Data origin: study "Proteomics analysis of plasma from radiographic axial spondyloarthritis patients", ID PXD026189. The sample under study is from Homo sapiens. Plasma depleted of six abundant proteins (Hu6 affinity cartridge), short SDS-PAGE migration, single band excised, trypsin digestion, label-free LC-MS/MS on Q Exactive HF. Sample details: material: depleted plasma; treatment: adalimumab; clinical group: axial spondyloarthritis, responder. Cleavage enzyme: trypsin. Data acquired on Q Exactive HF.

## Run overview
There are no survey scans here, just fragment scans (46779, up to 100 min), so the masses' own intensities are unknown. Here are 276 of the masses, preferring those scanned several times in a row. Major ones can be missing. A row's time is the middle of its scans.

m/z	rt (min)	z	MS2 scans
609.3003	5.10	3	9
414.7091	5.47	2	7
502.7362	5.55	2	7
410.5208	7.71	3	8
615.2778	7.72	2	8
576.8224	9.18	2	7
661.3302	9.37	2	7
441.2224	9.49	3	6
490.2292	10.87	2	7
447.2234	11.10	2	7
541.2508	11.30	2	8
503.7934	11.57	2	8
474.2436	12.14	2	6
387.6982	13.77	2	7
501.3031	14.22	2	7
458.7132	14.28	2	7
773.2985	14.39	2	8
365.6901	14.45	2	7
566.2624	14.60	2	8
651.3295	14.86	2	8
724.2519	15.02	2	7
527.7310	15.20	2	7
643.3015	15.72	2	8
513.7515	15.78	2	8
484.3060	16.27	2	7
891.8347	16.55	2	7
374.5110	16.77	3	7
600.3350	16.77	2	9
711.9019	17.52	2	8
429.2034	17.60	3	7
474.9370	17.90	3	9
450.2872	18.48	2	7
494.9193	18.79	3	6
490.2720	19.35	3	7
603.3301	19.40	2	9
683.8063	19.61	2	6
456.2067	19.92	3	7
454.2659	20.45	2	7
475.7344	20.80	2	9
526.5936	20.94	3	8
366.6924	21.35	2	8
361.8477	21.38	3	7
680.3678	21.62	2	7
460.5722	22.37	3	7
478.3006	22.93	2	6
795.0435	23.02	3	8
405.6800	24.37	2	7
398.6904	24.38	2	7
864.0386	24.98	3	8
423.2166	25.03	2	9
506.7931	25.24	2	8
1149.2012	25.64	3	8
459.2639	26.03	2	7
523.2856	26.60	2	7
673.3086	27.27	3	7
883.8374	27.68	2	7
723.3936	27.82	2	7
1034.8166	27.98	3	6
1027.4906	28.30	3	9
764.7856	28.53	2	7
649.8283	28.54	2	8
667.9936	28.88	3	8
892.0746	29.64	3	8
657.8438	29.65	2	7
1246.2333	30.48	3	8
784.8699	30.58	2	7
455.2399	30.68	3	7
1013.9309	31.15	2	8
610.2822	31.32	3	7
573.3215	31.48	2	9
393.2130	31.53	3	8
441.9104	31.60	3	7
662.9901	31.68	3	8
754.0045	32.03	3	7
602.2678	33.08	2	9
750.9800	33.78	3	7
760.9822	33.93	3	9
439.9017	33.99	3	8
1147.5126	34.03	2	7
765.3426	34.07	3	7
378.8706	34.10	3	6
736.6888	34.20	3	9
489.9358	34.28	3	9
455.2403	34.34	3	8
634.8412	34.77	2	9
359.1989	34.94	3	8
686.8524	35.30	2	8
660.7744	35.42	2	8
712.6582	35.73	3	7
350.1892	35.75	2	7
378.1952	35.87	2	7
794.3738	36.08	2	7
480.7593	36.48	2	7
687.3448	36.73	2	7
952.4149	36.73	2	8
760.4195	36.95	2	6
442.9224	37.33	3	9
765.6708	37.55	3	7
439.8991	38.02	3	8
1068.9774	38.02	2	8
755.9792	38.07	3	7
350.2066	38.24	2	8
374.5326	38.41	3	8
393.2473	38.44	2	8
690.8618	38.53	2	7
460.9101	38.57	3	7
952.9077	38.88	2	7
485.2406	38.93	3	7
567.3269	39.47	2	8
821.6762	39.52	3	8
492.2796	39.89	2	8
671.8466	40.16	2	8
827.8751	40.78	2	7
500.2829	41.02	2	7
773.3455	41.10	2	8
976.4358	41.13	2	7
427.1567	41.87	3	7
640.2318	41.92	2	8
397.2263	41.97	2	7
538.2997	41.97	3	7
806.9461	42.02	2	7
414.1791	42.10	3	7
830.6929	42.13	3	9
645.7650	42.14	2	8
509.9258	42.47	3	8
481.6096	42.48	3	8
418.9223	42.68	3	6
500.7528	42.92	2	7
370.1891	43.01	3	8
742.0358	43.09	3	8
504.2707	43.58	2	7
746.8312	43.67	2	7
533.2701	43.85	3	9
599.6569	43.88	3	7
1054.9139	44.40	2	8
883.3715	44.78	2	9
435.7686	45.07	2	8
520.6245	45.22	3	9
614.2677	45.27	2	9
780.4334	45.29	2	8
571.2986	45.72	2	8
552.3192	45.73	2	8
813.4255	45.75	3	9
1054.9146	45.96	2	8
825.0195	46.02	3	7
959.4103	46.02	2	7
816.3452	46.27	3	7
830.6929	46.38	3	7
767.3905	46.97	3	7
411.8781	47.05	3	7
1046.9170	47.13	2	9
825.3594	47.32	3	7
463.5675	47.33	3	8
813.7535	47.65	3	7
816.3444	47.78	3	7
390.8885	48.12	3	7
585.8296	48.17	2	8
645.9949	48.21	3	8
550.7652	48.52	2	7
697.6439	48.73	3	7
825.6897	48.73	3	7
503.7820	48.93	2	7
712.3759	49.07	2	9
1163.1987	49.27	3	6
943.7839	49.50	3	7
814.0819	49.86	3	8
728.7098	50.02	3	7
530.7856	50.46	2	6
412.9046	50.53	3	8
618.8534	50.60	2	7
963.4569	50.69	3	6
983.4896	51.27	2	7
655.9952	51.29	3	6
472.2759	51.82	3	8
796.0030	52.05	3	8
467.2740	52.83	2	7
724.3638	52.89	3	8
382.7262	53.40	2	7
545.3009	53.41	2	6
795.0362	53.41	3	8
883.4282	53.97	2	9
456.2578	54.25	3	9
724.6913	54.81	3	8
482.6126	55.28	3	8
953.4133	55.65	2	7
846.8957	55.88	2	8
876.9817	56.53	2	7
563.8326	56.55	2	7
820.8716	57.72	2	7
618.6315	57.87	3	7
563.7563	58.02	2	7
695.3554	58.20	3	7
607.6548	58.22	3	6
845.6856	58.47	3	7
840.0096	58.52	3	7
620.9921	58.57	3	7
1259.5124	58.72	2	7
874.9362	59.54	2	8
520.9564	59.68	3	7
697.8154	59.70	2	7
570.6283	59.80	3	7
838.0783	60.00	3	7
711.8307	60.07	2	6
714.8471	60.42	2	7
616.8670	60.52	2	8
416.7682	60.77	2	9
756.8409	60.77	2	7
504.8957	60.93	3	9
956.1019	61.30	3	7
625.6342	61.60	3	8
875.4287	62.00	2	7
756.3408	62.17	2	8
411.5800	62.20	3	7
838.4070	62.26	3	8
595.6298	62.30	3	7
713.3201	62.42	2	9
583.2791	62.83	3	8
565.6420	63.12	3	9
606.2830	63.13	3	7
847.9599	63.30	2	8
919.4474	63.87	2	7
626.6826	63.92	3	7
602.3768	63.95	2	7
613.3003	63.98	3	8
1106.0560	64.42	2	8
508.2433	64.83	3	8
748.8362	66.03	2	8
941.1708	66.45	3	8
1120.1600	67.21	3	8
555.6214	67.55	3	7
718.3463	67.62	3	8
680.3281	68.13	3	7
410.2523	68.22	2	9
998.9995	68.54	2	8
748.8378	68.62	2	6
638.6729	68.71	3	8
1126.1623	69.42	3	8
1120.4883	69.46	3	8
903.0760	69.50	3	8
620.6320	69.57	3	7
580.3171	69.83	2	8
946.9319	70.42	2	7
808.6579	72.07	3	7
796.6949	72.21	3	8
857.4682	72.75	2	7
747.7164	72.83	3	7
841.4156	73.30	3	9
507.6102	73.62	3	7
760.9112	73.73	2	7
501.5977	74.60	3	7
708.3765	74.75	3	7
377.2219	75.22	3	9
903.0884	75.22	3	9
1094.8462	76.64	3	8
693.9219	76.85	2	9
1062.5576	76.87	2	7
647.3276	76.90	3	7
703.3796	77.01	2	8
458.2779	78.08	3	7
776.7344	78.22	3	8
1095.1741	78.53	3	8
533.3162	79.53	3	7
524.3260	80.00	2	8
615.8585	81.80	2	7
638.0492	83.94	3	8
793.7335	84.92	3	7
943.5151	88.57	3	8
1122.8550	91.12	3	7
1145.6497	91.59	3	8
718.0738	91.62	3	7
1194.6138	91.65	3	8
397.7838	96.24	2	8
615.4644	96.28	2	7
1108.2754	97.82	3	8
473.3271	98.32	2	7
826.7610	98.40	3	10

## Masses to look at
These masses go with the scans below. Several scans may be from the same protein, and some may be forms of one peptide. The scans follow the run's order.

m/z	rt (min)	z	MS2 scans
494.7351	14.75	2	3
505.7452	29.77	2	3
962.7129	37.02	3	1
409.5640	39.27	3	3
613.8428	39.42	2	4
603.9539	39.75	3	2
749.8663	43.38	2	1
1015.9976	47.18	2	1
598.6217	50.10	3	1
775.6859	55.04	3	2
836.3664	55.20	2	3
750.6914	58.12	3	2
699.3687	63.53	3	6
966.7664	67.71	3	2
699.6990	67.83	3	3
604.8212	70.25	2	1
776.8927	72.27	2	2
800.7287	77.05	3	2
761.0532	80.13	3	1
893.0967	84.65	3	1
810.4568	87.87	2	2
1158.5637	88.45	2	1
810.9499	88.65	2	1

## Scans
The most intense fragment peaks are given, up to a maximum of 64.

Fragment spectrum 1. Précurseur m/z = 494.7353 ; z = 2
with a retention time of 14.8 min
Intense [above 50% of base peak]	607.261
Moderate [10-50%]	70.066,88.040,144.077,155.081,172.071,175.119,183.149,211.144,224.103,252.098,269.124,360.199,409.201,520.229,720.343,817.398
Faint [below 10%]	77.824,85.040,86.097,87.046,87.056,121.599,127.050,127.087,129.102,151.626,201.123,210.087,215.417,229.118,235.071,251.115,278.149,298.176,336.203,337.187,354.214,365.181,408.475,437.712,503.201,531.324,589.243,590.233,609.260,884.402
Peak labels: 175.119 y1+, 360.199 y3+, 520.229 y4+, 607.261 y5+, 720.343 y6+, 817.398 y7+, 409.201 y7++, 437.712 y8++, 172.071 b2+, 269.124 b3+, 503.201 y4-NH3+, 590.233 y5-NH3+, 251.115 b3-H2O+, 252.098 b3-NH3+, 365.181 b4-NH3+, 87.056 a1+, 144.077 a2+, 127.087 int(GP-CO), 155.081 int(GP), 183.149 int(PL-CO), 201.123 int(LS), 211.144 int(PL), 298.176 int(PLS), 70.066 immonium P, 86.097 immonium L/I
Ranking:
1. NGPLSC(cam)GQR (99%)
Source protein: Coagulation factor XII (F12, P00748)

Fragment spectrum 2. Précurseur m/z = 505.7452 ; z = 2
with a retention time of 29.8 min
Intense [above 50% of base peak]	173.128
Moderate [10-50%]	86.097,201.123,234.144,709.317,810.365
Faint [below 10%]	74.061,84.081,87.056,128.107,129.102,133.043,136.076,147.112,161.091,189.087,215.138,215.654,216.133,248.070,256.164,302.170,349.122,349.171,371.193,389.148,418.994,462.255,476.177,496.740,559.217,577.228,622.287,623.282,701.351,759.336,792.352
Peak labels: 147.112 y1+, 234.144 y2+, 349.171 y3+, 462.255 y4+, 622.287 y5+, 709.317 y6+, 810.365 y7+, 201.123 b2+, 302.170 b3+, 129.102 y1-H2O+, 216.133 y2-H2O+, 792.352 y7-H2O+, 371.193 b4-H2O+, 759.336 b7-H2O+, 173.128 a2+, 496.740 prec-H2O++, 161.091 int(TS-CO), 189.087 int(TS), 215.138 int(LT), 248.070 int(SC(cam)), 389.148 int(C(cam)LD), 476.177 int(SC(cam)LD), 74.061 immonium T, 84.081 immonium K-NH3, 86.097 immonium L/I, 133.043 immonium C(cam)
Ranking:
1. SLTSC(cam)LDSK (99%)
Source protein: Apolipoprotein M (APOM, O95445)

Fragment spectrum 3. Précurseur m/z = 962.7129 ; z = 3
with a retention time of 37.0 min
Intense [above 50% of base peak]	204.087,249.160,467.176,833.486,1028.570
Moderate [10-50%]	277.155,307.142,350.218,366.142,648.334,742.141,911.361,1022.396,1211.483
Peak labels: 307.142 y2+, 467.176 y3+, 911.361 y7+, 1211.483 y10+, 277.155 b2+, 1022.396 y8-NH3+, 249.160 a2+
Ranking:
1. YISQM(ox)KAC(cam)DGIN(deam)DC(cam)GDQSDELC(cam)C(cam)K picked at isotope +2 (45%)
2. YISQ(deam)M(ox)KAC(cam)DGINDC(cam)GDQSDELC(cam)C(cam)K picked at isotope +2 (10%)
Source protein: Complement factor I (CFI, P05156), if the peptide is right

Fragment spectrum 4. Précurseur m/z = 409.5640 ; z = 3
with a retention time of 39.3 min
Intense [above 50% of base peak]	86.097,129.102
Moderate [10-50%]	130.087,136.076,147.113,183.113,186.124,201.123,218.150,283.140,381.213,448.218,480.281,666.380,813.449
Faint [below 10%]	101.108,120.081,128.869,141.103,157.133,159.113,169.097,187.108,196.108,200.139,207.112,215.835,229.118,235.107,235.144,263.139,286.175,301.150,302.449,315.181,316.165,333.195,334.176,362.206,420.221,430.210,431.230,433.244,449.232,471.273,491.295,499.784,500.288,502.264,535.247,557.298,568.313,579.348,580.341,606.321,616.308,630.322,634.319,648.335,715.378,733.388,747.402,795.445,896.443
Peak labels: 147.113 y1+, 218.150 y2+, 381.213 y3+, 480.281 y4+, 579.348 y5+, 666.380 y6+, 813.449 y7+, 471.273 y8++, 499.784 y9++, 557.298 y10++, 229.118 b2+, 648.335 b6+, 747.402 b7+, 129.102 y1-H2O+, 130.087 y1-NH3+, 200.139 y2-H2O+, 795.445 y7-H2O+, 630.322 b6-H2O+, 201.123 a2+, 159.113 int(SV-CO), 169.097 int(SV-H2O), 186.124 int(GK), 187.108 int(SV), 207.112 int(FS-CO), 235.107 int(FS), 235.144 int(VY-CO), 263.139 int(VY), 286.175 int(SVV), 301.150 int(DGK), 316.165 int(FSV-H2O), 334.176 int(FSV), 362.206 int(VVY), 420.221 int(GKFS), 433.244 int(FSVV), 448.218 int(DGKF), 86.097 immonium L/I, 101.108 immonium K, 120.081 immonium F, 136.076 immonium Y, 500.288 y9++ iso1
Ranking:
1. LDGKFSVVYAK (99%)
Source protein: Alpha-2-HS-glycoprotein (AHSG, P02765)

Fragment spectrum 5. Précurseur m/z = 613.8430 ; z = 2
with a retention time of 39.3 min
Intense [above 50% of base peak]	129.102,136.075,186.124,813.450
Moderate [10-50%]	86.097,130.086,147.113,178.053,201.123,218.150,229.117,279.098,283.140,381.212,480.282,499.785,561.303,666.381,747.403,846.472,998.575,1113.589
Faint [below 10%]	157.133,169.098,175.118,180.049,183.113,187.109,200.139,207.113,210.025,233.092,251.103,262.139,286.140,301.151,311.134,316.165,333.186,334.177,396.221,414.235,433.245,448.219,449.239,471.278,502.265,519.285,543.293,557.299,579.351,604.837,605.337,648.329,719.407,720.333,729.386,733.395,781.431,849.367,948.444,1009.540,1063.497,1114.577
The same neutral mass as scan 4, in a different charge state and at about the same time. The peaks in common include scan 4's y3+, y4+, y5+, y6+, y7+, y8++, y9++ and y10++.
Peak labels: 147.113 y1+, 218.150 y2+, 381.212 y3+, 480.282 y4+, 579.351 y5+, 666.381 y6+, 813.450 y7+, 471.278 y8++, 998.575 y9+, 499.785 y9++, 1113.589 y10+, 557.299 y10++, 229.117 b2+, 286.140 b3+, 414.235 b4+, 561.303 b5+, 648.329 b6+, 747.403 b7+, 846.472 b8+, 1009.540 b9+, 129.102 y1-H2O+, 130.086 y1-NH3+, 200.139 y2-H2O+, 396.221 b4-H2O+, 543.293 b5-H2O+, 729.386 b7-H2O+, 201.123 a2+, 719.407 a7+, 604.837 prec-H2O++, 605.337 prec-NH3++, 169.098 int(SV-H2O), 186.124 int(GK), 187.109 int(SV), 301.151 int(DGK), 316.165 int(FSV-H2O), 334.177 int(FSV), 433.245 int(FSVV), 448.219 int(DGKF), 449.239 int(SVVY), 86.097 immonium L/I, 136.075 immonium Y
Ranking:
1. LDGKFSVVYAK (99%)
Source protein: Alpha-2-HS-glycoprotein (AHSG, P02765)

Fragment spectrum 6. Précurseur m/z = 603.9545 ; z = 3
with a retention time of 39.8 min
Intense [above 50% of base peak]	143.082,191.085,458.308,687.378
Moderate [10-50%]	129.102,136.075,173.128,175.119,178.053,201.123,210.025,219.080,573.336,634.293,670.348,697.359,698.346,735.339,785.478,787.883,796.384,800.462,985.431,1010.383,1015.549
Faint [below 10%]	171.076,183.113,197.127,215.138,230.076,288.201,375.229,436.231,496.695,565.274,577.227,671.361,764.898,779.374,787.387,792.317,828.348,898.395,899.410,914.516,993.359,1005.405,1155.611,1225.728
Peak labels: 175.119 y1+, 288.201 y2+, 458.308 y4+, 573.336 y5+, 687.378 y6+, 800.462 y7+, 1015.549 y9+, 796.384 y14++, 219.080 b2+, 1010.383 b9+, 670.348 y6-NH3+, 1155.611 y11-CH4SO+, 787.387 y14-H2O++, 787.883 y14-NH3++, 993.359 b9-NH3+, 496.695 b9-H2O++, 191.085 a2+, 230.076 int(ND)
Ranking:
1. SMEDKGM(ox)TNINDGLLR (99%)
Source protein: Inter-alpha-trypsin inhibitor heavy chain H3 (ITIH3, Q06033)

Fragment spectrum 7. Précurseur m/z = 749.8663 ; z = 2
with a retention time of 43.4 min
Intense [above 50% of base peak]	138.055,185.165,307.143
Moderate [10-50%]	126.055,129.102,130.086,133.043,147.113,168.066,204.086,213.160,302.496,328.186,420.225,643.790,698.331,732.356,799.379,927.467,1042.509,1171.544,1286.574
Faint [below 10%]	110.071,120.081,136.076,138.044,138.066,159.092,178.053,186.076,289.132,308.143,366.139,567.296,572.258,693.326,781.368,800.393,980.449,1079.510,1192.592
Peak labels: 147.113 y1+, 307.143 y2+, 420.225 y3+, 567.296 y4+, 698.331 y5+, 799.379 y6+, 927.467 y7+, 1042.509 y8+, 1171.544 y9+, 1286.574 y10+, 643.790 y10++, 693.326 y11++, 213.160 b2+, 328.186 b3+, 572.258 b5+, 1079.510 b9+, 1192.592 b10+, 129.102 y1-H2O+, 130.086 y1-NH3+, 289.132 y2-H2O+, 781.368 y6-H2O+, 185.165 a2+, 120.081 immonium F, 133.043 immonium C(cam)
Ranking:
1. LVDQ(deam)DKTMFIC(cam)K (99%)
Source protein: Complement factor I (CFI, P05156)

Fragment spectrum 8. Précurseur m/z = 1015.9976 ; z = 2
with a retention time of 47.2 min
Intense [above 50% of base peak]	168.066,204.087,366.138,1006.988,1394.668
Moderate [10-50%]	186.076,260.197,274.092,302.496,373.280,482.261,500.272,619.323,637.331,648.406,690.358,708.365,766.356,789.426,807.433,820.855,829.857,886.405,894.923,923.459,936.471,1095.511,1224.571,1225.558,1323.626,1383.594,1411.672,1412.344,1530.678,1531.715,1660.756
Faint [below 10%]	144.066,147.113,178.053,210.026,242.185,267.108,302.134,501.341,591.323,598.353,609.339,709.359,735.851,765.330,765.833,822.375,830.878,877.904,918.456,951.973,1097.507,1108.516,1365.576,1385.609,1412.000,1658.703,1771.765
Peak labels: 147.113 y1+, 260.197 y2+, 373.280 y3+, 501.341 y4+, 648.406 y5+, 923.459 y7+, 1095.511 y9+, 1224.571 y10+, 1323.626 y11+, 1394.668 y12+, 1531.715 y13+, 766.356 y13++, 1660.756 y14+, 830.878 y14++, 894.923 y15++, 500.272 b4+, 637.331 b5+, 708.365 b6+, 807.433 b7+, 936.471 b8+, 1108.516 b10+, 1383.594 b12+, 1530.678 b13+, 765.833 b13++, 1658.703 b14+, 829.857 b14++, 1771.765 b15+, 886.405 b15++, 242.185 y2-H2O+, 822.375 y14-NH3++, 482.261 b4-H2O+, 619.323 b5-H2O+, 690.358 b6-H2O+, 789.426 b7-H2O+, 918.456 b8-H2O+, 1365.576 b12-H2O+, 820.855 b14-H2O++, 877.904 b15-NH3++, 1006.988 prec-H2O++, 267.108 int(EH)
Ranking:
1. Q(deam)LKEHAVEGDC(cam)DFQLLK (99%)
Source protein: Alpha-2-HS-glycoprotein (AHSG, P02765)

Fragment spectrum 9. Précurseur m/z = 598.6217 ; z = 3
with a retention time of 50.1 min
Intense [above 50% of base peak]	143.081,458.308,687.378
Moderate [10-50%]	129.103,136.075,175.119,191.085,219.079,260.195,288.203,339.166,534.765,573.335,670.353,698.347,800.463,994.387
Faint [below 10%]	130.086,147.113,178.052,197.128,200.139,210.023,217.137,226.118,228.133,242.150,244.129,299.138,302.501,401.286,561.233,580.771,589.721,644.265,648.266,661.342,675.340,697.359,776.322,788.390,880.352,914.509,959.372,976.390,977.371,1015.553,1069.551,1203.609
Relative to scan 6, the neutral mass is about 16.00 Da lighter. The peaks in common include that scan's b2+, y1+, y2+, y4+, y5+, y6+, y7+ and y9+. Moved by the same mass, divided by the ion's charge: scan 6's b9+ to 994.387, y14++ to 788.390.
Peak labels: 175.119 y1+, 288.203 y2+, 401.286 y3+, 458.308 y4+, 573.335 y5+, 687.378 y6+, 800.463 y7+, 914.509 y8+, 1015.553 y9+, 1203.609 y11+, 788.390 y14++, 219.079 b2+, 648.266 b6+, 880.352 b8+, 994.387 b9+, 670.353 y6-NH3+, 976.390 b9-H2O+, 977.371 b9-NH3+, 191.085 a2+, 200.139 int(NI-CO), 228.133 int(NI), 244.129 int(DK)
Ranking:
1. SMEDKGMTNINDGLLR (99%)
Source protein: Inter-alpha-trypsin inhibitor heavy chain H3 (ITIH3, Q06033)

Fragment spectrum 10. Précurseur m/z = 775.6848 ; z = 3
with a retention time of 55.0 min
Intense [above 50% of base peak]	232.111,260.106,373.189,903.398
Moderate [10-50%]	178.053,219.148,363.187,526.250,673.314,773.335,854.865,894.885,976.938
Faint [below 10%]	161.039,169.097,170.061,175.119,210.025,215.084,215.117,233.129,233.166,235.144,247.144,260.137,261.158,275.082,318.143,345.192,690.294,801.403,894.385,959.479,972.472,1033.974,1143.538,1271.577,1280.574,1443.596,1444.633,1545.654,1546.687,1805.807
Peak labels: 363.187 y3+, 526.250 y4+, 673.314 y5+, 801.403 y6+, 972.472 y8+, 1143.538 y10+, 1271.577 y11+, 1545.654 y14+, 773.335 y14++, 854.865 y15++, 1805.807 y16+, 903.398 y16++, 976.938 y17++, 260.106 b2+, 373.189 b3+, 894.385 y16-H2O++, 894.885 y16-NH3++, 232.111 a2+, 345.192 a3+, 233.166 int(LF-CO), 261.158 int(LF), 275.082 int(GGC(cam)), 318.143 int(PYG)
Ranking:
1. C(cam)VLFPYGGC(cam)QGNGNKFYSEK (99%)
Source protein: Protein AMBP (AMBP, P02760)

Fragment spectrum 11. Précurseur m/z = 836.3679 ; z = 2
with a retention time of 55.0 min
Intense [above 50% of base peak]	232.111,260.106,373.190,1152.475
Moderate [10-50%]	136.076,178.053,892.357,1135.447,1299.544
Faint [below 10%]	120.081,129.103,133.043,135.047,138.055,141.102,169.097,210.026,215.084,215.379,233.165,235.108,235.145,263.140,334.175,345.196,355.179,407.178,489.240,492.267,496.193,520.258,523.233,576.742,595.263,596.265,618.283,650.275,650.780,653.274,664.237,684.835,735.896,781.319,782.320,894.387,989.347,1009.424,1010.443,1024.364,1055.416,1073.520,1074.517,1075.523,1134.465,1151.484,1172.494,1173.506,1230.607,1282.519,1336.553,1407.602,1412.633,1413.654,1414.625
Compared with scan 10, this peptide measures about 653.31 Da lighter. Recurring here: scan 10's b2+ and b3+. Moved by the same mass, divided by the ion's charge: that scan's y14+ to 892.357 (y9+ here), y16+ to 1152.475 (y11+ here), y16++ to 576.742 (y11++ here), y17++ to 650.275 (y12++ here).
Peak labels: 489.240 y5+, 618.283 y6+, 892.357 y9+, 1055.416 y10+, 1152.475 y11+, 576.742 y11++, 1299.544 y12+, 650.275 y12++, 1412.633 y13+, 260.106 b2+, 373.190 b3+, 520.258 b4+, 129.103 y1-H2O+, 1135.447 y11-NH3+, 1282.519 y12-NH3+, 355.179 b3-H2O+, 1336.553 b12-H2O+, 133.043 a1+, 232.111 a2+, 345.196 a3+, 492.267 a4+, 664.237 int(PYGGC(cam)Q(deam)), 120.081 immonium F, 136.076 immonium Y, 650.780 y12++ iso1
Ranking:
1. C(cam)VLFPYGGC(cam)Q(deam)GNGNK (90%)
Source protein: Protein AMBP (AMBP, P02760)

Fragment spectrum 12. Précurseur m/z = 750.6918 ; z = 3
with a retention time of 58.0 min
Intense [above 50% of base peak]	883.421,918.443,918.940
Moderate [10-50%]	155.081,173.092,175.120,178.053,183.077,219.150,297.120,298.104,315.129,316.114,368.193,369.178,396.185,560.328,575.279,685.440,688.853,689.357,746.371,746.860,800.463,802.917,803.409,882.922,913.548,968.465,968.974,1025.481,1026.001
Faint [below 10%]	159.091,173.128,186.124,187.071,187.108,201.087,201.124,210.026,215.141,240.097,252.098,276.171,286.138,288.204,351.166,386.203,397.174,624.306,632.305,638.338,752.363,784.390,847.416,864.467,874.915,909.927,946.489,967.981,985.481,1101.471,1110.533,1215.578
Peak labels: 175.120 y1+, 560.328 y4+, 803.409 y7+, 632.305 y11++, 688.853 y12++, 746.371 y13++, 802.917 y14++, 882.922 y15++, 918.443 y16++, 967.981 y17++, 1025.481 y18++, 201.087 b2+, 316.114 b3+, 909.927 y16-NH3++, 183.077 b2-H2O+, 298.104 b3-H2O+, 397.174 b4-H2O+, 173.092 a2+, 286.138 int(AN(deam)V), 689.357 y12++ iso1, 883.421 y15++ iso1, 918.940 y16++ iso1
Ranking:
1. EAN(deam)VAC(cam)LDLGFQQGADTQRR (30%)
Source protein: Complement factor I (CFI, P05156), if the peptide is right

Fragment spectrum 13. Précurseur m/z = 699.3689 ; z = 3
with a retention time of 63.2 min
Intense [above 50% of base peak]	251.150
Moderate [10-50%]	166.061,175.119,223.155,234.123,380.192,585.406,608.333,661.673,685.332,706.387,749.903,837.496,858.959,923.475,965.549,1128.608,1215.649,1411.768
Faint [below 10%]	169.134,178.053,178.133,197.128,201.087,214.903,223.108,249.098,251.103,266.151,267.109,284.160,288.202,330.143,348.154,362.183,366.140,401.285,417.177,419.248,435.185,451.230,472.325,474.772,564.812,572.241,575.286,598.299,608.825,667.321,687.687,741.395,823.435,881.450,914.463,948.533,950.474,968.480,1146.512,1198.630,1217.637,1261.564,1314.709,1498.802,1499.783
Peak labels: 175.119 y1+, 288.202 y2+, 401.285 y3+, 472.325 y4+, 585.406 y5+, 837.496 y7+, 419.248 y7++, 965.549 y8+, 1128.608 y9+, 564.812 y9++, 1215.649 y10+, 608.333 y10++, 1314.709 y11+, 1411.768 y12+, 706.387 y12++, 1498.802 y13+, 749.903 y13++, 823.435 y14++, 858.959 y15++, 923.475 y16++, 661.673 y17+++, 251.150 b2+, 380.192 b3+, 451.230 b4+, 598.299 b5+, 685.332 b6+, 881.450 b8+, 968.480 b9+, 948.533 y8-NH3+, 474.772 y8-NH3++, 1198.630 y10-NH3+, 741.395 y13-NH3++, 914.463 y16-H2O++, 362.183 b3-H2O+, 667.321 b6-H2O+, 950.474 b9-H2O+, 223.155 a2+, 169.134 int(PV-CO), 197.128 int(PV), 201.087 int(EA), 223.108 int(SY-CO), 249.098 int(HE-H2O), 251.103 int(SY), 266.151 int(SPV-H2O), 267.109 int(HE), 284.160 int(SPV), 330.143 int(EAF-H2O), 348.154 int(EAF), 435.185 int(EAFS)
Ranking:
1. LHEAFSPVSYQHDLALLR (99%)
Source protein: Coagulation factor XII (F12, P00748)

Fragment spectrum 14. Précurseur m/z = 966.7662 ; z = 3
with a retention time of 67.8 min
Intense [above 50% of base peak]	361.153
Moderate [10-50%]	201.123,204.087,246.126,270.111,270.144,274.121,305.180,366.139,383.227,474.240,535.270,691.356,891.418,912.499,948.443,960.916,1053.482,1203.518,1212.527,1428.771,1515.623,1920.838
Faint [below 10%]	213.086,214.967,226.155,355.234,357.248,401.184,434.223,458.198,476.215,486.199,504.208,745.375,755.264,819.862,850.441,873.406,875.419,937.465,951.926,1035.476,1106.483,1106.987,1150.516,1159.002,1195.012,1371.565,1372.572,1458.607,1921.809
Peak labels: none made
Ranking: unidentified

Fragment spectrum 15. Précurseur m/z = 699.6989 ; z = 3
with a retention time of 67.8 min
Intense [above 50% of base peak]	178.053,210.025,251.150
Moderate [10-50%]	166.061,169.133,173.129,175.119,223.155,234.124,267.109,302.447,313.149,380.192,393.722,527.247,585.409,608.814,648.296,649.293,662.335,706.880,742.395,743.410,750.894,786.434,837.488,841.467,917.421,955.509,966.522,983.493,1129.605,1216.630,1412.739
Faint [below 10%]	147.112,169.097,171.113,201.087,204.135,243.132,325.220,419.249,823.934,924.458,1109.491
Relative to scan 13, this peptide measures about 0.99 Da heavier. The peaks in common include that scan's b2+, b3+, y1+, y5+, y7+ and y7++. Moved by the same mass, divided by the ion's charge: that scan's y8+ to 966.522, y9+ to 1129.605, y10+ to 1216.630, y10++ to 608.814, y12+ to 1412.739.
Peak labels: 175.119 y1+, 585.409 y5+, 837.488 y7+, 419.249 y7++, 966.522 y8+, 1129.605 y9+, 1216.630 y10+, 608.814 y10++, 1412.739 y12+, 706.880 y12++, 823.934 y14++, 251.150 b2+, 380.192 b3+, 983.493 y17-H2O++, 223.155 a2+, 201.087 int(EA), 267.109 int(HE)
Ranking:
1. LHEAFSPVSYQ(deam)HDLALLR (99%)
Source protein: Coagulation factor XII (F12, P00748)

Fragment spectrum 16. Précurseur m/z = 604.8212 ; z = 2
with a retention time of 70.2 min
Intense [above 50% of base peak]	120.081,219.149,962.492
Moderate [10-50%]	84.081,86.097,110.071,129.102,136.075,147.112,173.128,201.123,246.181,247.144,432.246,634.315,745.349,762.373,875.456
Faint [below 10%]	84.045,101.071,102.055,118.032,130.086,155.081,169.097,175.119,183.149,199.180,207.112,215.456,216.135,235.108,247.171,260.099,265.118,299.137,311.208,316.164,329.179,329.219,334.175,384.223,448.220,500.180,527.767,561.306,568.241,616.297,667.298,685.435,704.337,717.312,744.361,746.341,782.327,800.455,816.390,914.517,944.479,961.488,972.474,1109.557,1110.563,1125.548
Peak labels: 147.112 y1+, 246.181 y2+, 432.246 y4+, 634.315 y5+, 762.373 y6+, 875.456 y7+, 962.492 y8+, 1109.557 y9+, 247.144 b2+, 334.175 b3+, 129.102 y1-H2O+, 130.086 y1-NH3+, 616.297 y5-H2O+, 744.361 y6-H2O+, 745.349 y6-NH3+, 944.479 y8-H2O+, 316.164 b3-H2O+, 816.390 b7-H2O+, 219.149 a2+, 173.128 int(SL-CO), 201.123 int(SL), 207.112 int(FS-CO), 235.108 int(FS), 329.179 int(SLQ), 84.045 immonium E-H2O, 84.081 immonium K-NH3, 86.097 immonium L/I, 101.071 immonium Q, 102.055 immonium E, 120.081 immonium F, 1110.563 y9+ iso1
Ranking:
1. VFSLQW(ox)GEVK (90%)
Source protein: Complement factor I (CFI, P05156)

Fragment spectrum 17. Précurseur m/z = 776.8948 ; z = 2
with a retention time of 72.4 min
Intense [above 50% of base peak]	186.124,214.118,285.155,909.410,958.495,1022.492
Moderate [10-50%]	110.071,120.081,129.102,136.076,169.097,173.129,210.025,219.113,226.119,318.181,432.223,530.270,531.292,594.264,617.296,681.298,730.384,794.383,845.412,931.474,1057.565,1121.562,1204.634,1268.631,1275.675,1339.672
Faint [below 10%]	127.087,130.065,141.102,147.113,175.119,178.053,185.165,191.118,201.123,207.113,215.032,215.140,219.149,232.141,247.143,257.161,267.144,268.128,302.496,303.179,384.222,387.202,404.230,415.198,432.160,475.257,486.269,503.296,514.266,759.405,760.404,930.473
Peak labels: 175.119 y1+, 232.141 y2+, 303.179 y3+, 594.264 y6+, 681.298 y7+, 794.383 y8+, 909.410 y9+, 1022.492 y10+, 1121.562 y11+, 1268.631 y12+, 1339.672 y13+, 214.118 b2+, 285.155 b3+, 432.223 b4+, 531.292 b5+, 759.405 b7+, 530.270 y6-CH4SO+, 617.296 y7-CH4SO+, 730.384 y8-CH4SO+, 845.412 y9-CH4SO+, 958.495 y10-CH4SO+, 1057.565 y11-CH4SO+, 1204.634 y12-CH4SO+, 1275.675 y13-CH4SO+, 267.144 b3-H2O+, 268.128 b3-NH3+, 415.198 b4-NH3+, 514.266 b5-NH3+, 186.124 a2+, 257.161 a3+, 404.230 a4+, 503.296 a5+, 173.129 int(IS-CO), 191.118 int(AF-CO), 201.123 int(IS), 219.113 int(AF), 219.149 int(FV-CO), 247.143 int(FV), 318.181 int(VAF), 475.257 int(FVID), 120.081 immonium F
Ranking:
1. NVAFVIDISGSM(ox)AGR (99%)
Source protein: Inter-alpha-trypsin inhibitor heavy chain H3 (ITIH3, Q06033)

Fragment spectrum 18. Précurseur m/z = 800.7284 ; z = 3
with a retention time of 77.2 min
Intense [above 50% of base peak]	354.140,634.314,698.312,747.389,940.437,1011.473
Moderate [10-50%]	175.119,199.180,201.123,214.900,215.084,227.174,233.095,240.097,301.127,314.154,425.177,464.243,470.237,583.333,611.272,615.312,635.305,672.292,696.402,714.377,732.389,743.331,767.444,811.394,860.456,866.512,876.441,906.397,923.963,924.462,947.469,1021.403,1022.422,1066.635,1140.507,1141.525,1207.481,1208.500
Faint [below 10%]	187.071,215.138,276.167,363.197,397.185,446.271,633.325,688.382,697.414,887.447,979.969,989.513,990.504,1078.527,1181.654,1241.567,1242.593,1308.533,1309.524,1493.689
Peak labels: 175.119 y1+, 276.167 y2+, 363.197 y3+, 464.243 y4+, 611.272 y5+, 698.312 y6+, 811.394 y7+, 940.437 y8+, 1011.473 y9+, 1140.507 y10+, 1241.567 y11+, 233.095 b2+, 633.325 b6+, 732.389 b7+, 634.314 y6-CH4SO+, 876.441 y8-CH4SO+, 947.469 y9-CH4SO+, 215.084 b2-H2O+, 314.154 b3-H2O+, 615.312 b6-H2O+, 714.377 b7-H2O+
Ranking:
1. MTVSTLVLGEGATEAEISM(ox)TSTR (99%)
Source protein: Protein AMBP (AMBP, P02760)
Probably mixed in: HYYIGIIETTWDYASDHGEK/3 at m/z 800.03, with 301.127 b2+, 470.237 y4+, 672.292 y6+, 743.331 y7+, 906.397 y8+

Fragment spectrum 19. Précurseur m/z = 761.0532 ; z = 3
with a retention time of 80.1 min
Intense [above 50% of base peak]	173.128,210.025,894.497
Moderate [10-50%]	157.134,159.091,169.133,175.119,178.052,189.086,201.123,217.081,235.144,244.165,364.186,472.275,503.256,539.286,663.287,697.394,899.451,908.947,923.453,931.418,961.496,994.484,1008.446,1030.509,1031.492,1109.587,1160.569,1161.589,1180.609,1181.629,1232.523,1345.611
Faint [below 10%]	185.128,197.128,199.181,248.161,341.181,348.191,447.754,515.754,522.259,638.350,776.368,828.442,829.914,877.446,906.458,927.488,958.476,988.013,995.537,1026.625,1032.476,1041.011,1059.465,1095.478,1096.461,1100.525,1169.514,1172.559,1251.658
Peak labels: 175.119 y1+, 894.497 y7+, 447.754 y7++, 1109.587 y10+, 1180.609 y11+, 1251.658 y12+, 197.128 b2+, 539.286 b5+, 638.350 b6+, 899.451 b8+, 1030.509 b9+, 1172.559 b11+, 522.259 b5-NH3+, 169.133 a2+
Ranking:
1. PVDNIVFNMAAGSAPMQLHLR (90%)
Source protein: Apolipoprotein M (APOM, O95445)

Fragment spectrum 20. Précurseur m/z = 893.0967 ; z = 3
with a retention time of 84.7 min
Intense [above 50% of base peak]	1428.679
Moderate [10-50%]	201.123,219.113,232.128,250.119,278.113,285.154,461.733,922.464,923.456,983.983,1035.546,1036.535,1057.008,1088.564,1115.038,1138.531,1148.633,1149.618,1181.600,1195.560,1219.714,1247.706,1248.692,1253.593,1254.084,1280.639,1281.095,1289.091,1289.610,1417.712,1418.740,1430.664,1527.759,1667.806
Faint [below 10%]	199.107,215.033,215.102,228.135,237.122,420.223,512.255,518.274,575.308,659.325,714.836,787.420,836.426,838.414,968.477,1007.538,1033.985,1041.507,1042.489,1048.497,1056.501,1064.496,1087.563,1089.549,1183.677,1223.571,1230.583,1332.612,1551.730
Peak labels: 232.128 y2+, 968.477 y8+, 1181.600 y10+, 1280.639 y11+, 1417.712 y12+, 1667.806 y14+, 983.983 y16++, 1041.507 y17++, 1115.038 y18++, 1254.084 y20++, 1289.610 y21++, 1223.571 b20++, 215.102 y2-NH3+, 1281.095 y21-NH3++
Ranking:
1. VAN(deam)YFDWISYHVGRPFISQ(deam)YNV (55%)
2. VANYFDWISYHVGRPFISQ(deam)YNV picked at isotope +1 (15%)
Either deamidation, or the instrument picked a heavier isotope.
Source protein: Complement factor I (CFI, P05156), if the peptide is right

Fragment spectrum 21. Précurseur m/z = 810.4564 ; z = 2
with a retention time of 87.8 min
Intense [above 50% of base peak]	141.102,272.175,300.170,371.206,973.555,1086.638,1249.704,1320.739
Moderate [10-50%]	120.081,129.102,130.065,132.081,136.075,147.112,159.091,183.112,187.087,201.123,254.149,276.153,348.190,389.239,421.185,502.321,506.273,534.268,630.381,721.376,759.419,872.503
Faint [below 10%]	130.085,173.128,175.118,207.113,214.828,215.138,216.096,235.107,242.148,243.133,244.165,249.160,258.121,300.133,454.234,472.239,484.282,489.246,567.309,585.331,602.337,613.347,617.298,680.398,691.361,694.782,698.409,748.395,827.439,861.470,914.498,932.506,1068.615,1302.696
Peak labels: 147.112 y1+, 276.153 y2+, 389.239 y3+, 502.321 y4+, 630.381 y5+, 759.419 y6+, 872.503 y7+, 973.555 y8+, 1086.638 y9+, 1249.704 y10+, 1320.739 y11+, 300.170 b2+, 371.206 b3+, 534.268 b4+, 748.395 b6+, 861.470 b7+, 129.102 y1-H2O+, 130.085 y1-NH3+, 613.347 y5-NH3+, 1068.615 y9-H2O+, 272.175 a2+, 506.273 a4+, 207.113 int(AY-CO), 215.138 int(LT), 235.107 int(AY), 242.148 int(QL), 243.133 int(IE), 258.121 int(WA), 348.190 int(AYL), 421.185 int(WAY), 472.239 int(TIEQ), 136.075 immonium Y, 159.091 immonium W
Ranking:
1. LWAYLTIEQLLEK (99%)
Source protein: Inter-alpha-trypsin inhibitor heavy chain H3 (ITIH3, Q06033)

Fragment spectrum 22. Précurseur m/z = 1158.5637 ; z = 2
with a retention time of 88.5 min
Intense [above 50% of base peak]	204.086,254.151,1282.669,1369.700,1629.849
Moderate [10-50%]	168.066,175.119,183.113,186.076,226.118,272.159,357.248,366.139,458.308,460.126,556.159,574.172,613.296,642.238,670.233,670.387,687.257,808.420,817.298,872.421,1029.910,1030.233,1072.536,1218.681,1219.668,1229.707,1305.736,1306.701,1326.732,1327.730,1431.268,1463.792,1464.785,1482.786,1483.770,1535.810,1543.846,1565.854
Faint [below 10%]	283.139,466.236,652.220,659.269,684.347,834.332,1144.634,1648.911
Peak labels: 466.236 y4+, 613.296 y5+, 684.347 y6+, 872.421 y8+, 1072.536 y10+, 1282.669 y12+, 1369.700 y13+, 1482.786 y14+, 1629.849 y15+, 460.126 b4+, 574.172 b5+, 687.257 b6+, 834.332 b7+, 808.420 y8-CH4SO+, 1464.785 y14-H2O+, 1565.854 y15-CH4SO+, 556.159 b5-H2O+, 670.233 b6-NH3+, 817.298 b7-NH3+
Ranking:
1. NN(deam)N(deam)DNIFLSPLSISTAFAM(ox)TK (50%)
2. N(deam)N(deam)NDNIFLSPLSISTAFAM(ox)TK (20%)
3. NN(deam)NDN(deam)IFLSPLSISTAFAM(ox)TK (10%)
4. N(deam)NN(deam)DNIFLSPLSISTAFAM(ox)TK (10%)
The site of the modification is ambiguous.
Source protein: Antithrombin-III (SERPINC1, P41361, Bos taurus), a common contaminant

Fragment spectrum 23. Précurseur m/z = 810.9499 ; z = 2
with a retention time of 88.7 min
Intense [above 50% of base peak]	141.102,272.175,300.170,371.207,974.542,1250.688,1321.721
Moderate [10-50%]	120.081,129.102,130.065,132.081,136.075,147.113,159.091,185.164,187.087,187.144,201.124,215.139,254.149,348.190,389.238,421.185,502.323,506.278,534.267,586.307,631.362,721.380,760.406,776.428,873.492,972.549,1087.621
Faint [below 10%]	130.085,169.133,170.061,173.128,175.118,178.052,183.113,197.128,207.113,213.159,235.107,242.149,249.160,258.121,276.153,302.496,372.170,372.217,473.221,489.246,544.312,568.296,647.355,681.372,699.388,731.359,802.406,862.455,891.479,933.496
Relative to scan 21, this peptide measures about 0.99 Da heavier. Shared peaks include that scan's b2+, b3+, b4+, y1+, y2+, y3+ and y4+. Moved by the same mass: that scan's y5+ to 631.362, y6+ to 760.406, y7+ to 873.492, y8+ to 974.542, y9+ to 1087.621.
Peak labels: 147.113 y1+, 276.153 y2+, 389.238 y3+, 502.323 y4+, 631.362 y5+, 760.406 y6+, 873.492 y7+, 974.542 y8+, 1087.621 y9+, 544.312 y9++, 1250.688 y10+, 1321.721 y11+, 300.170 b2+, 371.207 b3+, 534.267 b4+, 647.355 b5+, 129.102 y1-H2O+, 130.085 y1-NH3+, 372.217 y3-NH3+, 272.175 a2+, 506.278 a4+, 187.144 int(LT-CO), 197.128 int(LT-H2O), 207.113 int(AY-CO), 215.139 int(LT), 235.107 int(AY), 258.121 int(WA), 348.190 int(AYL), 421.185 int(WAY), 473.221 int(TIEQ(deam)), 136.075 immonium Y, 159.091 immonium W
Ranking:
1. LWAYLTIEQ(deam)LLEK (99%)
Source protein: Inter-alpha-trypsin inhibitor heavy chain H3 (ITIH3, Q06033)

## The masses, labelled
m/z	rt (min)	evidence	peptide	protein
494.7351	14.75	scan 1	NGPLSC(cam)GQR	F12
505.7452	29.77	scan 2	SLTSC(cam)LDSK	APOM
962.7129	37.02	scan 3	YISQM(ox)KAC(cam)DGIN(deam)DC(cam)GDQSDELC(cam)C(cam)K picked at isotope +2 (only a guess)	CFI, if the peptide is right
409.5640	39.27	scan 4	LDGKFSVVYAK	AHSG
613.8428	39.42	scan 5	LDGKFSVVYAK	AHSG
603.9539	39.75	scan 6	SMEDKGM(ox)TNINDGLLR	ITIH3
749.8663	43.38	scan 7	LVDQ(deam)DKTMFIC(cam)K	CFI
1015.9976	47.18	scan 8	Q(deam)LKEHAVEGDC(cam)DFQLLK	AHSG
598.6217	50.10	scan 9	SMEDKGMTNINDGLLR	ITIH3
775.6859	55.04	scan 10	C(cam)VLFPYGGC(cam)QGNGNKFYSEK	AMBP
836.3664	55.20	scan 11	C(cam)VLFPYGGC(cam)Q(deam)GNGNK	AMBP
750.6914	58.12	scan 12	EAN(deam)VAC(cam)LDLGFQQGADTQRR (only a guess)	CFI, if the peptide is right
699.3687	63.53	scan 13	LHEAFSPVSYQHDLALLR	F12
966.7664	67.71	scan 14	unlabelled	-
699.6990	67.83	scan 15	LHEAFSPVSYQ(deam)HDLALLR	F12
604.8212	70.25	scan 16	VFSLQW(ox)GEVK	CFI
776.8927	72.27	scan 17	NVAFVIDISGSM(ox)AGR	ITIH3
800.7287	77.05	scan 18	MTVSTLVLGEGATEAEISM(ox)TSTR	AMBP
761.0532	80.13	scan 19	PVDNIVFNMAAGSAPMQLHLR	APOM
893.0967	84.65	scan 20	VAN(deam)YFDWISYHVGRPFISQ(deam)YNV (uncertain)	CFI, if the peptide is right
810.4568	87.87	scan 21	LWAYLTIEQLLEK	ITIH3
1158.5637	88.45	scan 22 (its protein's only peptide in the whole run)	NN(deam)N(deam)DNIFLSPLSISTAFAM(ox)TK (site uncertain)	SERPINC1 of Bos taurus, a contaminant (rests on one peptide)
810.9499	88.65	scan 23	LWAYLTIEQ(deam)LLEK	ITIH3

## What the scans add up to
- Scans 1, 13 and 15: 2 peptides of Coagulation factor XII (F12, P00748). These scans cover residues 354-362 and 449-466 of its 615 residues.
- Scans 2 and 19: 2 peptides of Apolipoprotein M (APOM, O95445). These scans cover residues 65-85 and 163-171 of its 188 residues.
- Scans 4, 5 and 8: 2 peptides of Alpha-2-HS-glycoprotein (AHSG, P02765). These scans cover residues 104-131 of its 367 residues.
- Scans 6, 9, 17, 21 and 23: 3 peptides of Inter-alpha-trypsin inhibitor heavy chain H3 (ITIH3, Q06033). These scans cover residues 284-298, 353-368 and 557-569 of its 890 residues.
- Scans 7 and 16: 2 peptides of Complement factor I (CFI, P05156). These scans cover residues 131-142 and 481-490 of its 583 residues. Scans 3, 12 and 20 may belong here too.
- Scans 10, 11 and 18: 3 peptides of Protein AMBP (AMBP, P02760). These scans cover residues 63-85 and 312-331 of its 352 residues.